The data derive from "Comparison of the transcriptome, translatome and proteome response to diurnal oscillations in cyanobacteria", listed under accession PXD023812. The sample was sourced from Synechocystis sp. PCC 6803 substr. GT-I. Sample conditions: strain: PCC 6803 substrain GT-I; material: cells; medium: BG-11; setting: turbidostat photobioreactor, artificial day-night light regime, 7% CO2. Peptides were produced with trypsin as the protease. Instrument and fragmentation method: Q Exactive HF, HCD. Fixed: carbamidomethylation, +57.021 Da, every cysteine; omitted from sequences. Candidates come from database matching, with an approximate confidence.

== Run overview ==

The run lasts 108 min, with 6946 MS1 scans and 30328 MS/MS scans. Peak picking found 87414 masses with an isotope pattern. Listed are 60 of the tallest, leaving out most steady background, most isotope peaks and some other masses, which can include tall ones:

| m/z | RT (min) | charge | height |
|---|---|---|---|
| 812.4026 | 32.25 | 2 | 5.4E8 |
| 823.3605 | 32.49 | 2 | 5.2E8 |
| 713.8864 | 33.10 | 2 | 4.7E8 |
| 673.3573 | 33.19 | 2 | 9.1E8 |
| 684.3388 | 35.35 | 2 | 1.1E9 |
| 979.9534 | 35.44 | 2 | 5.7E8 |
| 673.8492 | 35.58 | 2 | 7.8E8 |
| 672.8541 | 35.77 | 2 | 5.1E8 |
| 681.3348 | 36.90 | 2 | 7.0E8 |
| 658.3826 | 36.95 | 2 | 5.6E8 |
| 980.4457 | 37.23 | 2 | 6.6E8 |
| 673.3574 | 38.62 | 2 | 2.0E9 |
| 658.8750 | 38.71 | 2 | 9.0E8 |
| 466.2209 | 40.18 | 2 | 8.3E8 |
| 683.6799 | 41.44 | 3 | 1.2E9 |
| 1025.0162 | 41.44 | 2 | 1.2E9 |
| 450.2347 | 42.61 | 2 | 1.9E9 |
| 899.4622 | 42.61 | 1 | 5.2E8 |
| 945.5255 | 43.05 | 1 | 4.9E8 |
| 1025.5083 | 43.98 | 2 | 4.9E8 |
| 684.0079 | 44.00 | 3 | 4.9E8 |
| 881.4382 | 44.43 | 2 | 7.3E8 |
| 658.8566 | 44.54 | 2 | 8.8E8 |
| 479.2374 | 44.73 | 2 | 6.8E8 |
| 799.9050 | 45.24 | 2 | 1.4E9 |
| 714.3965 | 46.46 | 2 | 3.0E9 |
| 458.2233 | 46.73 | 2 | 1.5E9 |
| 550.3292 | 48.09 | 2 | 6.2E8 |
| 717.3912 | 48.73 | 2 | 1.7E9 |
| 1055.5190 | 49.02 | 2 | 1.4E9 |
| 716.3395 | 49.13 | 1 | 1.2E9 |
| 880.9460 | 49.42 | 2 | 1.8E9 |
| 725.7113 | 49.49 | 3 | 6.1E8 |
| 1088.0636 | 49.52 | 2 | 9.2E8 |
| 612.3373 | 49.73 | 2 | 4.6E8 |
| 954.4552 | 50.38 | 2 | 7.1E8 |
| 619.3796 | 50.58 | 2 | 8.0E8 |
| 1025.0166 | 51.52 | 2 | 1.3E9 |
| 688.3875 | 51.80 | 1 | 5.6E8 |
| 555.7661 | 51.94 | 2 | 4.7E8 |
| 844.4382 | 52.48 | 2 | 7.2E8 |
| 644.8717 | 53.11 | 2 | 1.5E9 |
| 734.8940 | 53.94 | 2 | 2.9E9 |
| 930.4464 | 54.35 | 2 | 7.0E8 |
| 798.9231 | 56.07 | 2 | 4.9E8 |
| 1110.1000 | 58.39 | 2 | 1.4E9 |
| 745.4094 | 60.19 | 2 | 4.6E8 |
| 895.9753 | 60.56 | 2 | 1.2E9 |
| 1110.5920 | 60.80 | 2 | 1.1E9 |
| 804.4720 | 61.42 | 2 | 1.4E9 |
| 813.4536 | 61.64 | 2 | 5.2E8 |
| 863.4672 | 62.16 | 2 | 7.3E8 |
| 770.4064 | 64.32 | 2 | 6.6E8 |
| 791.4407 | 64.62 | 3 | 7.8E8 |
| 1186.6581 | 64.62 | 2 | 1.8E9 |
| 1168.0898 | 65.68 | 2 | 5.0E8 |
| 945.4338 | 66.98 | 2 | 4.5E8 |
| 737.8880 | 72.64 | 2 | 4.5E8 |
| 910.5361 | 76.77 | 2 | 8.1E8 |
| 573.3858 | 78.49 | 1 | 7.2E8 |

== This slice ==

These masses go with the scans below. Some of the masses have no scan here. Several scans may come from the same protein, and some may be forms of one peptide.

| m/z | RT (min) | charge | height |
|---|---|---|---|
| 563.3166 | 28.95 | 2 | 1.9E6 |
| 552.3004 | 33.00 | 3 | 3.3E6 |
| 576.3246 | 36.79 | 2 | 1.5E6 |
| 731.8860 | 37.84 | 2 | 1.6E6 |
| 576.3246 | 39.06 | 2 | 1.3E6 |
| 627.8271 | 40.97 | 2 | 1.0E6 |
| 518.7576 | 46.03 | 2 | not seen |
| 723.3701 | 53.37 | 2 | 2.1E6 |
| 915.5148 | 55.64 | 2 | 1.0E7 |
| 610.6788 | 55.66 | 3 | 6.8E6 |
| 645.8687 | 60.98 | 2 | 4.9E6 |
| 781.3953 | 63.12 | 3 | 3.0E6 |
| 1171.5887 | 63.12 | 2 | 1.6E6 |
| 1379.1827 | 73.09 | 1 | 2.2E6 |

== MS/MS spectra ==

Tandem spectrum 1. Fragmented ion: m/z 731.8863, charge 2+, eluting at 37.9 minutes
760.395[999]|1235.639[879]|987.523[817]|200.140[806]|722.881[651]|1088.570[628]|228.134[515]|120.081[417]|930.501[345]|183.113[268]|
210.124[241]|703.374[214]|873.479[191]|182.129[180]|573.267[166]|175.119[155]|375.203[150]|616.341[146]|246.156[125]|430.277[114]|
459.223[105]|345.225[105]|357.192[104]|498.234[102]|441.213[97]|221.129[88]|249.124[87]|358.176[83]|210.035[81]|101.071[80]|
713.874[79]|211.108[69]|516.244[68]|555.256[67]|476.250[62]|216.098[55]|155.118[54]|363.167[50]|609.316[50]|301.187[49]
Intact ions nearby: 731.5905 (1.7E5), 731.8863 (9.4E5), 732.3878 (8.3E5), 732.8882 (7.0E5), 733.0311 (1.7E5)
Peptide: QVFTGGIGSGEAIAR - 0.99
From: Slr1537 protein (slr1537, P73422)
Fragment matches:
760.395[999] b8|1235.639[879] y13|987.523[817] y11|200.140[806] a2|722.881[651] p-H2O++|1088.570[628] y12|228.134[515] b2|120.081[417] immonium F|930.501[345] y10|183.113[268] ?|
210.124[241] b2-H2O|703.374[214] b7|873.479[191] y9|182.129[180] ?|573.267[166] b6-NH3|175.119[155] y1|375.203[150] b3|616.341[146] y6|246.156[125] y2|430.277[114] y4|
459.223[105] b4-NH3|345.225[105] ?|357.192[104] b3-H2O|498.234[102] ?|441.213[97] ?|221.129[88] int(FT-CO)|249.124[87] int(FT)|358.176[83] b3-NH3|210.035[81] ?|101.071[80] a1|
713.874[79] ?|211.108[69] b2-NH3|516.244[68] b5-NH3|555.256[67] ?|476.250[62] b4|216.098[55] int(TGG)|155.118[54] ?|363.167[50] int(FTGG)|609.316[50] y13-H2O++|301.187[49] ?

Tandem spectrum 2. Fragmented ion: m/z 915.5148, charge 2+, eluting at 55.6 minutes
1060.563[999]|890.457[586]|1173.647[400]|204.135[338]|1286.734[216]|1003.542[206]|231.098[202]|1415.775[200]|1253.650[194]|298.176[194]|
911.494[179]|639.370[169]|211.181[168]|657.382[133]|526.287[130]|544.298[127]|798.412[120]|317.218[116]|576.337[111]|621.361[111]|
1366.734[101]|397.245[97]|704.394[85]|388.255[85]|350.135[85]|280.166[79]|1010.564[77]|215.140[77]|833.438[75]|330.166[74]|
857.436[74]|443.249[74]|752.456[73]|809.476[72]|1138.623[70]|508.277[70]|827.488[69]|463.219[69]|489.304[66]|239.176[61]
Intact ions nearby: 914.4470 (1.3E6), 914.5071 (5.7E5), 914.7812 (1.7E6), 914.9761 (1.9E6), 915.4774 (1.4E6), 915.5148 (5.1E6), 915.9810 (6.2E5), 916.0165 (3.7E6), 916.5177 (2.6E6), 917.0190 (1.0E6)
Peptide: LTTVELLGLGEQSTAIGK - 0.99
From: Probable cytosol aminopeptidase (pepA, P73971)
Fragment matches:
1060.563[999] y11|890.457[586] y9|1173.647[400] y12|204.135[338] y2|1286.734[216] y13|1003.542[206] y10|231.098[202] ?|1415.775[200] y14|1253.650[194] ?|298.176[194] b3-H2O|
911.494[179] ?|639.370[169] b6-H2O|211.181[168] ?|657.382[133] b6|526.287[130] b5-H2O|544.298[127] b5|798.412[120] ?|317.218[116] y3|576.337[111] y6|621.361[111] ?|
1366.734[101] ?|397.245[97] b4-H2O|704.394[85] y7|388.255[85] y4|350.135[85] ?|280.166[79] ?|1010.564[77] ?|215.140[77] b2|833.438[75] y8|330.166[74] int(TVE)|
857.436[74] ?|443.249[74] int(TVEL)|752.456[73] b7-H2O|809.476[72] b8-H2O|1138.623[70] ?|508.277[70] ?|827.488[69] b8|463.219[69] ?|489.304[66] y5|239.176[61] ?

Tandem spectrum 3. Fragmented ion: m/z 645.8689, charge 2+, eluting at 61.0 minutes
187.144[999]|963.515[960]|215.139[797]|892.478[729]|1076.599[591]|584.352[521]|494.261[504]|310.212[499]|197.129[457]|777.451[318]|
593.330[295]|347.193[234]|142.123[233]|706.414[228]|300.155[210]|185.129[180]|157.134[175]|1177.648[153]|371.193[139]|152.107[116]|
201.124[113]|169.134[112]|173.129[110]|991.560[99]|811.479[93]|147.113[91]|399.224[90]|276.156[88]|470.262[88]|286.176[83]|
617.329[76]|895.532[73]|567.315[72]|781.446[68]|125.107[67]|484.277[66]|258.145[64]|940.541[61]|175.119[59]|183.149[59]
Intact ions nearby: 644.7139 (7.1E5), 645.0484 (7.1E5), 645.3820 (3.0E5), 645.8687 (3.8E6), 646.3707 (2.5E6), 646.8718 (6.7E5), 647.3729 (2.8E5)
Peptide: LTLADALVFAEK - 0.99
From: Probable cytosol aminopeptidase (pepA, P73971)
Fragment matches:
187.144[999] a2|963.515[960] y9|215.139[797] b2|892.478[729] y8|1076.599[591] y10|584.352[521] ?|494.261[504] y4|310.212[499] b3-H2O|197.129[457] b2-H2O|777.451[318] y7|
593.330[295] y5|347.193[234] y3|142.123[233] ?|706.414[228] y6|300.155[210] int(LAD)|185.129[180] int(LA)|157.134[175] int(LA-CO)|1177.648[153] y11|371.193[139] int(LADA)|152.107[116] ?|
201.124[113] ?|169.134[112] ?|173.129[110] ?|991.560[99] ?|811.479[93] ?|147.113[91] y1|399.224[90] int(DALV)|276.156[88] y2|470.262[88] ?|286.176[83] int(TLA)|
617.329[76] ?|895.532[73] ?|567.315[72] b6-H2O|781.446[68] ?|125.107[67] ?|484.277[66] ?|258.145[64] y2-H2O|940.541[61] ?|175.119[59] ?|183.149[59] ?

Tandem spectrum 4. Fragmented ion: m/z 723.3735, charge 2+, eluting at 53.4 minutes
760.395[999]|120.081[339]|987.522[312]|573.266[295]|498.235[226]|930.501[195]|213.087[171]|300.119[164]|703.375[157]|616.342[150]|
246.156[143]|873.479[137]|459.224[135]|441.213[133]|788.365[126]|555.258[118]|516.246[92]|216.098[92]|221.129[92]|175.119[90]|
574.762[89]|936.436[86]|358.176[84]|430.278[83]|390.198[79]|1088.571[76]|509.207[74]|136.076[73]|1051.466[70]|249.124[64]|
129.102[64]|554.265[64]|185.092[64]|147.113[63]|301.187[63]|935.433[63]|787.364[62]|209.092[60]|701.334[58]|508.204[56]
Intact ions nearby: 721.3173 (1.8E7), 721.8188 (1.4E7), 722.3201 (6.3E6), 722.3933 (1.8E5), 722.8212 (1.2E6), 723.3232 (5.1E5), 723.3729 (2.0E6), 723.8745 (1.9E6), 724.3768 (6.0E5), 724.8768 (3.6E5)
Against scan 1, this peptide measures about 17.03 Da lighter. The peaks in common include that scan's y1, y2, y4, y6, y9, y10, y11 and y12. Shifted by that mass: scan 1's b3 to 358.18, b4 to 459.22.
Peptide: [-17.0265]-QVFTGGIGSGEAIAR - 0.99
From: Slr1537 protein (slr1537, P73422)
Fragment matches:
760.395[999] y8|120.081[339] immonium F|987.522[312] y11|573.266[295] b6|498.235[226] b5-H2O|930.501[195] y10|213.087[171] ?|300.119[164] ?|703.375[157] y7|616.342[150] y6|
246.156[143] y2|873.479[137] y9|459.224[135] b4|441.213[133] b4-H2O|788.365[126] ?|555.258[118] b6-H2O|516.246[92] b5|216.098[92] int(TGG)|221.129[92] int(FT-CO)|175.119[90] y1|
574.762[89] ?|936.436[86] ?|358.176[84] b3|430.278[83] y4|390.198[79] ?|1088.571[76] y12|509.207[74] ?|136.076[73] ?|1051.466[70] ?|249.124[64] int(FT)|
129.102[64] ?|554.265[64] ?|185.092[64] ?|147.113[63] ?|301.187[63] ?|935.433[63] ?|787.364[62] ?|209.092[60] ?|701.334[58] ?|508.204[56] ?

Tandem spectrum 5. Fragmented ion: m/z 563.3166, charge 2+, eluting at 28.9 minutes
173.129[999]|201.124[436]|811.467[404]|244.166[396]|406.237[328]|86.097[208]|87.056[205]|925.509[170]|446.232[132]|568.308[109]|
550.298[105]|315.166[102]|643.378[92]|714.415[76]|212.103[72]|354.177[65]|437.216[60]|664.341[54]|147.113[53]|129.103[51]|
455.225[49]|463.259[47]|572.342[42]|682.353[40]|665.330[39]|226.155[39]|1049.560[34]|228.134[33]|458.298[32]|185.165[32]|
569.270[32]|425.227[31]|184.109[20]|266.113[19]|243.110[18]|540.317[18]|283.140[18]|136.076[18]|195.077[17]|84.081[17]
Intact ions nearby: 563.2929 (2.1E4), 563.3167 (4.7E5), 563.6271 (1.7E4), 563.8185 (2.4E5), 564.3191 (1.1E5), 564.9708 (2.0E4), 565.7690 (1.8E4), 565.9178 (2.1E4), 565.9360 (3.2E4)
Peptide: SINPAANTIPK - 0.99
From: Phycobilisome rod-core linker polypeptide CpcG (cpcG, P73093)
Fragment matches:
173.129[999] a2|201.124[436] b2|811.467[404] y8|244.166[396] y2|406.237[328] y8++|86.097[208] immonium L/I|87.056[205] immonium N|925.509[170] y9|446.232[132] ?|568.308[109] int(PAANTI)|
550.298[105] ?|315.166[102] b3|643.378[92] y6|714.415[76] y7|212.103[72] int(NP)|354.177[65] int(NPAA)|437.216[60] ?|664.341[54] ?|147.113[53] y1|129.103[51] y1-H2O|
455.225[49] int(PAANT)|463.259[47] y9++|572.342[42] y5|682.353[40] ?|665.330[39] ?|226.155[39] y2-H2O|1049.560[34] ?|228.134[33] int(IN)|458.298[32] y4|185.165[32] ?|
569.270[32] ?|425.227[31] ?|184.109[20] int(NP-CO)|266.113[19] ?|243.110[18] ?|540.317[18] ?|283.140[18] int(NPA)|136.076[18] ?|195.077[17] ?|84.081[17] immonium K-NH3

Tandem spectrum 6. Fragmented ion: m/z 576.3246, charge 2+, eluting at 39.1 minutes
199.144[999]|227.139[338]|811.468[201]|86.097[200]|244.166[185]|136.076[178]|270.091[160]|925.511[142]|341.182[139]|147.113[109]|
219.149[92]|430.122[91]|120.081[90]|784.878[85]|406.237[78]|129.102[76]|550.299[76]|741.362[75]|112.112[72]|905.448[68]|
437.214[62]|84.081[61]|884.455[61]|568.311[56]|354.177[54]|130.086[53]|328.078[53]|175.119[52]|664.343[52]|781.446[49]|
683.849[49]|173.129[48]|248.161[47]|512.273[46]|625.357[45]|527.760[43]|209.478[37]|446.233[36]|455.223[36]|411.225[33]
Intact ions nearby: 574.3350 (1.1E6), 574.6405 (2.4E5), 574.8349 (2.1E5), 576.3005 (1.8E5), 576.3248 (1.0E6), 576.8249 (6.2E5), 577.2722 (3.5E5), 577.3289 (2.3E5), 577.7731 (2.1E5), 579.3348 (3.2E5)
Peptide: [+26.0157]-SINPAANTIPK - 0.35
From: Phycobilisome rod-core linker polypeptide CpcG (cpcG, P73093), if the peptide is right
Fragment matches:
199.144[999] a2|227.139[338] b2|811.468[201] y8|86.097[200] immonium L/I|244.166[185] y2|136.076[178] ?|270.091[160] ?|925.511[142] y9|341.182[139] b3|147.113[109] y1|
219.149[92] ?|430.122[91] ?|120.081[90] ?|784.878[85] ?|406.237[78] y8++|129.102[76] y1-H2O|550.299[76] ?|741.362[75] ?|112.112[72] ?|905.448[68] ?|
437.214[62] ?|84.081[61] immonium K-NH3|884.455[61] ?|568.311[56] int(PAANTI)|354.177[54] int(NPAA)|130.086[53] y1-NH3|328.078[53] ?|175.119[52] ?|664.343[52] ?|781.446[49] ?|
683.849[49] ?|173.129[48] ?|248.161[47] ?|512.273[46] ?|625.357[45] ?|527.760[43] ?|209.478[37] ?|446.233[36] ?|455.223[36] int(PAANT)|411.225[33] ?

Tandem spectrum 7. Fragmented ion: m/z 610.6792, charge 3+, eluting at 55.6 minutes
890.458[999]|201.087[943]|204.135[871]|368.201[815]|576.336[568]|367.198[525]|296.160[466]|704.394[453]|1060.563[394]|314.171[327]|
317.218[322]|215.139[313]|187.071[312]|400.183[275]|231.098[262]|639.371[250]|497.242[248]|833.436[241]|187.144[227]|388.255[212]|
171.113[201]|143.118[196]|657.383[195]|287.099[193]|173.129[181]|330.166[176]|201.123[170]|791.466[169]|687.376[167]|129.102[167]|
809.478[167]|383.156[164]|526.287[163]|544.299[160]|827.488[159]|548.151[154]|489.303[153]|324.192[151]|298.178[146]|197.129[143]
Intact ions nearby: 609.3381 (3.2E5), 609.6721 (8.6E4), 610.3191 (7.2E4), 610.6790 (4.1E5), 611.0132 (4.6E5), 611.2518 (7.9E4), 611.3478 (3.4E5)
Same neutral mass as scan 2, in a different charge state and at about the same time. Shared peaks include scan 2's y3, y4, y5, y6, y7, y8, y9 and y11.
Peptide: LTTVELLGLGEQSTAIGK - 0.99
From: Probable cytosol aminopeptidase (pepA, P73971)
Fragment matches:
890.458[999] y9|201.087[943] ?|204.135[871] y2|368.201[815] ?|576.336[568] y6|367.198[525] ?|296.160[466] ?|704.394[453] y7|1060.563[394] y11|314.171[327] ?|
317.218[322] y3|215.139[313] b2|187.071[312] int(GE)|400.183[275] ?|231.098[262] ?|639.371[250] b6-H2O|497.242[248] ?|833.436[241] y8|187.144[227] a2|388.255[212] y4|
171.113[201] int(LG)|143.118[196] int(LG-CO)|657.383[195] b6|287.099[193] ?|173.129[181] int(TV-CO)|330.166[176] int(TVE)|201.123[170] int(TV)|791.466[169] ?|687.376[167] ?|129.102[167] y1-H2O|
809.478[167] b8-H2O|383.156[164] ?|526.287[163] b5-H2O|544.299[160] b5|827.488[159] b8|548.151[154] ?|489.303[153] y5|324.192[151] ?|298.178[146] b3-H2O|197.129[143] b2-H2O

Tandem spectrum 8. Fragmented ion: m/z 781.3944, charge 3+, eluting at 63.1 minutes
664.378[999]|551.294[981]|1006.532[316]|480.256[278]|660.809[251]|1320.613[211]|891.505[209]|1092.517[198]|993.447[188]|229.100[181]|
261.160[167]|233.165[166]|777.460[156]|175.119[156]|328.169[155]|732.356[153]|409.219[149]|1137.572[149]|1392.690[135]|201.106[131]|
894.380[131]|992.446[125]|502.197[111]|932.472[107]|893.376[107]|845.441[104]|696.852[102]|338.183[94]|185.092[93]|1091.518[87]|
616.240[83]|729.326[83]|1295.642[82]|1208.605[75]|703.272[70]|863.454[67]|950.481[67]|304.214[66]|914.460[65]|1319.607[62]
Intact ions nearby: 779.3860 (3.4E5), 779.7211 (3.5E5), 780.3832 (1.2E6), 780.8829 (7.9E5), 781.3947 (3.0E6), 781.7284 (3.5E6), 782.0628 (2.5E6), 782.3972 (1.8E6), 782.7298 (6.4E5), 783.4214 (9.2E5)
Peptide: IFTTEGTLSPSAMDNLIAAAYR - 0.99
From: Photosystem I-associated linker protein CpcL (cpcL, P74625)
Fragment matches:
664.378[999] y6|551.294[981] y5|1006.532[316] y9|480.256[278] y4|660.809[251] ?|1320.613[211] ?|891.505[209] y8|1092.517[198] ?|993.447[188] ?|229.100[181] ?|
261.160[167] b2|233.165[166] a2|777.460[156] y7|175.119[156] y1|328.169[155] ?|732.356[153] b7-H2O|409.219[149] y3|1137.572[149] y10|1392.690[135] y13|201.106[131] ?|
894.380[131] ?|992.446[125] ?|502.197[111] int(PSAMD)|932.472[107] b9-H2O|893.376[107] ?|845.441[104] b8-H2O|696.852[102] y13++|338.183[94] y2|185.092[93] int(SP)|1091.518[87] ?|
616.240[83] int(PSAMDN)|729.326[83] ?|1295.642[82] y12|1208.605[75] y11|703.272[70] ?|863.454[67] b8|950.481[67] b9|304.214[66] ?|914.460[65] ?|1319.607[62] ?

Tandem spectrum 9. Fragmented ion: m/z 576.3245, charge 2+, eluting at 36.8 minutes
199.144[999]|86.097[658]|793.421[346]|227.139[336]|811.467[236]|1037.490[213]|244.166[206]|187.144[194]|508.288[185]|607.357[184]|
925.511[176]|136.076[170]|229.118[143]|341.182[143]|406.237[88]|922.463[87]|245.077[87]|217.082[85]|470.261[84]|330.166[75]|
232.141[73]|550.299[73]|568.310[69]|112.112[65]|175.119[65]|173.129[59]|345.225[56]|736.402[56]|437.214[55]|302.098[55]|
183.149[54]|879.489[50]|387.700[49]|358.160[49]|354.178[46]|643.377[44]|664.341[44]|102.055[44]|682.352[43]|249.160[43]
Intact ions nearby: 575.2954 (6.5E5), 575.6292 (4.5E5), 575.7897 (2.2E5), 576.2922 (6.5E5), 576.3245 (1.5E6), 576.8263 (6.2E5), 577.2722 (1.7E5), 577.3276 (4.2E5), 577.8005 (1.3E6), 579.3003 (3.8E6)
Peptide: [+26.0157]-SINPAANTIPK - 0.35
From: Phycobilisome rod-core linker polypeptide CpcG (cpcG, P73093), if the peptide is right
Fragment matches:
199.144[999] a2|86.097[658] immonium L/I|793.421[346] ?|227.139[336] b2|811.467[236] y8|1037.490[213] ?|244.166[206] y2|187.144[194] ?|508.288[185] ?|607.357[184] ?|
925.511[176] y9|136.076[170] ?|229.118[143] ?|341.182[143] b3|406.237[88] y8++|922.463[87] ?|245.077[87] ?|217.082[85] ?|470.261[84] ?|330.166[75] ?|
232.141[73] ?|550.299[73] ?|568.310[69] int(PAANTI)|112.112[65] ?|175.119[65] ?|173.129[59] ?|345.225[56] ?|736.402[56] ?|437.214[55] ?|302.098[55] ?|
183.149[54] ?|879.489[50] ?|387.700[49] ?|358.160[49] ?|354.178[46] int(NPAA)|643.377[44] y6|664.341[44] ?|102.055[44] ?|682.352[43] ?|249.160[43] ?

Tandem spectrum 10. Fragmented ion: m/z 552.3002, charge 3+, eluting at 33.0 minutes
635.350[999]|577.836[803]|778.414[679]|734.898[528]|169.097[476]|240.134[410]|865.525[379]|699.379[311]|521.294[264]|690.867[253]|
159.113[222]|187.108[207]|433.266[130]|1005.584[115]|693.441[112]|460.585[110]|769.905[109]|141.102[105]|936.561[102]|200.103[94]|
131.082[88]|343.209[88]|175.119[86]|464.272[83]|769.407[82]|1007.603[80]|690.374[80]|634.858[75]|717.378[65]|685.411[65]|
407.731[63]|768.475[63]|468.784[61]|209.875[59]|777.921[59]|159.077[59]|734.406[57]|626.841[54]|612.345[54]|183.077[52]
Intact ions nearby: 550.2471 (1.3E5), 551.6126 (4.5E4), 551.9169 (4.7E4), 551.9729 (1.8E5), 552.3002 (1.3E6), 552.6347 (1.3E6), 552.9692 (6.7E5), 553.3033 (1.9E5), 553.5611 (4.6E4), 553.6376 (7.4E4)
Peptide: VSAQN[+0.9840]INIEASVPRR - 0.98
From: Phycobilisome rod-core linker polypeptide CpcG (cpcG, P73093)
Fragment matches:
635.350[999] y11++|577.836[803] y10++|778.414[679] y14++|734.898[528] y13++|169.097[476] b2-H2O|240.134[410] b3-H2O|865.525[379] ?|699.379[311] y12++|521.294[264] y9++|690.867[253] y12-NH3++|
159.113[222] a2|187.108[207] b2|433.266[130] ?|1005.584[115] ?|693.441[112] ?|460.585[110] ?|769.905[109] y14-NH3++|141.102[105] ?|936.561[102] ?|200.103[94] int(AQ)|
131.082[88] int(SA-CO)|343.209[88] y6++|175.119[86] y1|464.272[83] y8++|769.407[82] y14-H2O++|1007.603[80] ?|690.374[80] y12-H2O++|634.858[75] ?|717.378[65] ?|685.411[65] y6|
407.731[63] y7++|768.475[63] ?|468.784[61] ?|209.875[59] ?|777.921[59] ?|159.077[59] int(SA)|734.406[57] ?|626.841[54] y11-NH3++|612.345[54] ?|183.077[52] ?

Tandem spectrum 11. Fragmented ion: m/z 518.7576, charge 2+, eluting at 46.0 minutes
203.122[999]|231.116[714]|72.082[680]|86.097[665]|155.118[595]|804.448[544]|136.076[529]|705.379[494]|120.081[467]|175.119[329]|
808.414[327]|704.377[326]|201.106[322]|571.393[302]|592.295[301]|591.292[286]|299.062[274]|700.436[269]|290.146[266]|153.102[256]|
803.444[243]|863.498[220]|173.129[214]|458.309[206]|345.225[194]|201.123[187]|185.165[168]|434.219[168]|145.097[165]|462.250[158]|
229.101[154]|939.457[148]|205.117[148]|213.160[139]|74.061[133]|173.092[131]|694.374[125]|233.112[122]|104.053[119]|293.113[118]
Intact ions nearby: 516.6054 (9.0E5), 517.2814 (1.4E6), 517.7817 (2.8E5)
Peptide: PMNFLGMAR - 0.90
From: Phycobilisome rod-core linker polypeptide CpcG (cpcG, P73093)
Fragment matches:
203.122[999] ?|231.116[714] ?|72.082[680] ?|86.097[665] immonium L/I|155.118[595] ?|804.448[544] ?|136.076[529] ?|705.379[494] ?|120.081[467] immonium F|175.119[329] y1|
808.414[327] y7|704.377[326] ?|201.106[322] a2|571.393[302] ?|592.295[301] ?|591.292[286] ?|299.062[274] ?|700.436[269] ?|290.146[266] ?|153.102[256] ?|
803.444[243] ?|863.498[220] ?|173.129[214] ?|458.309[206] ?|345.225[194] ?|201.123[187] ?|185.165[168] ?|434.219[168] y4|145.097[165] ?|462.250[158] ?|
229.101[154] b2|939.457[148] y8|205.117[148] ?|213.160[139] ?|74.061[133] ?|173.092[131] ?|694.374[125] y6|233.112[122] ?|104.053[119] immonium M|293.113[118] ?

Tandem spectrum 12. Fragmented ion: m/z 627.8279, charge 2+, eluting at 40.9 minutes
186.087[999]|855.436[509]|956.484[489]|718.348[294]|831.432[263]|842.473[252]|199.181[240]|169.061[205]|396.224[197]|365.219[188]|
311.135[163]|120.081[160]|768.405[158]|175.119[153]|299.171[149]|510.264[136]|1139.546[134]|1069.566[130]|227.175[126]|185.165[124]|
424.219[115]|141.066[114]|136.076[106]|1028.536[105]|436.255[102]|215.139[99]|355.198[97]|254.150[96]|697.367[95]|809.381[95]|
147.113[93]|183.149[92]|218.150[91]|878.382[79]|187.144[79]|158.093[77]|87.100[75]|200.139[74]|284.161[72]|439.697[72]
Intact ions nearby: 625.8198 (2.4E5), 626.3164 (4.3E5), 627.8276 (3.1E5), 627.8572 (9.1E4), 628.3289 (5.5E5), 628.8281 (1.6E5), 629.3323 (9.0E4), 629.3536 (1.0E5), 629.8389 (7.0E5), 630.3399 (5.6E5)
Peptide: ANLTSANFAFAK - 0.99
From: Slr0967 protein (slr0967, P72857)
Fragment matches:
186.087[999] b2|855.436[509] y8|956.484[489] y9|718.348[294] ?|831.432[263] ?|842.473[252] ?|199.181[240] ?|169.061[205] b2-NH3|396.224[197] ?|365.219[188] y3|
311.135[163] ?|120.081[160] immonium F|768.405[158] y7|175.119[153] ?|299.171[149] b3|510.264[136] ?|1139.546[134] ?|1069.566[130] y10|227.175[126] ?|185.165[124] ?|
424.219[115] ?|141.066[114] ?|136.076[106] ?|1028.536[105] ?|436.255[102] y4|215.139[99] int(LT)|355.198[97] ?|254.150[96] ?|697.367[95] y6|809.381[95] ?|
147.113[93] y1|183.149[92] ?|218.150[91] y2|878.382[79] ?|187.144[79] int(LT-CO)|158.093[77] a2|87.100[75] ?|200.139[74] y2-H2O|284.161[72] ?|439.697[72] ?

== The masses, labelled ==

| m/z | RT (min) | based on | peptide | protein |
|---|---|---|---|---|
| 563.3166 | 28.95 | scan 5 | SINPAANTIPK | cpcG |
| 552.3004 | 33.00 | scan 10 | VSAQN[+0.9840]INIEASVPRR | cpcG |
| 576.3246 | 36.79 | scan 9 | [+26.0157]-SINPAANTIPK (only a guess) | cpcG, if the peptide is right |
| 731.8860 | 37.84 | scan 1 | QVFTGGIGSGEAIAR | Slr1537 protein (P73422) |
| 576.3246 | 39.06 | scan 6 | [+26.0157]-SINPAANTIPK (only a guess) | cpcG, if the peptide is right |
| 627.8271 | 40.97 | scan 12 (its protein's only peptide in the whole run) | ANLTSANFAFAK | Slr0967 protein (P72857) (rests on one peptide) |
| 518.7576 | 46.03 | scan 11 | PMNFLGMAR | cpcG |
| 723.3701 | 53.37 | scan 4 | [-17.0265]-QVFTGGIGSGEAIAR | Slr1537 protein (P73422) |
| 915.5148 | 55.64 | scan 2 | LTTVELLGLGEQSTAIGK | pepA |
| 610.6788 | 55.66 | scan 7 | LTTVELLGLGEQSTAIGK | pepA |
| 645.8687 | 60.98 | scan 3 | LTLADALVFAEK | pepA |
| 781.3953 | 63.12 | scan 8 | IFTTEGTLSPSAMDNLIAAAYR | cpcL |
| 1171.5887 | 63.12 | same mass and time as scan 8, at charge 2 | IFTTEGTLSPSAMDNLIAAAYR | cpcL |
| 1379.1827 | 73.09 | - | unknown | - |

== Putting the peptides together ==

- Scans 2, 3 and 7: 2 peptides of Probable cytosol aminopeptidase (pepA, P73971). These scans cover residues 152-169 and 347-358 of its 492 residues.
- Scans 5, 10 and 11: 3 peptides of Phycobilisome rod-core linker polypeptide CpcG (cpcG, P73093). These scans cover residues 215-249 of its 249 residues. Scans 6 and 9 may belong here too.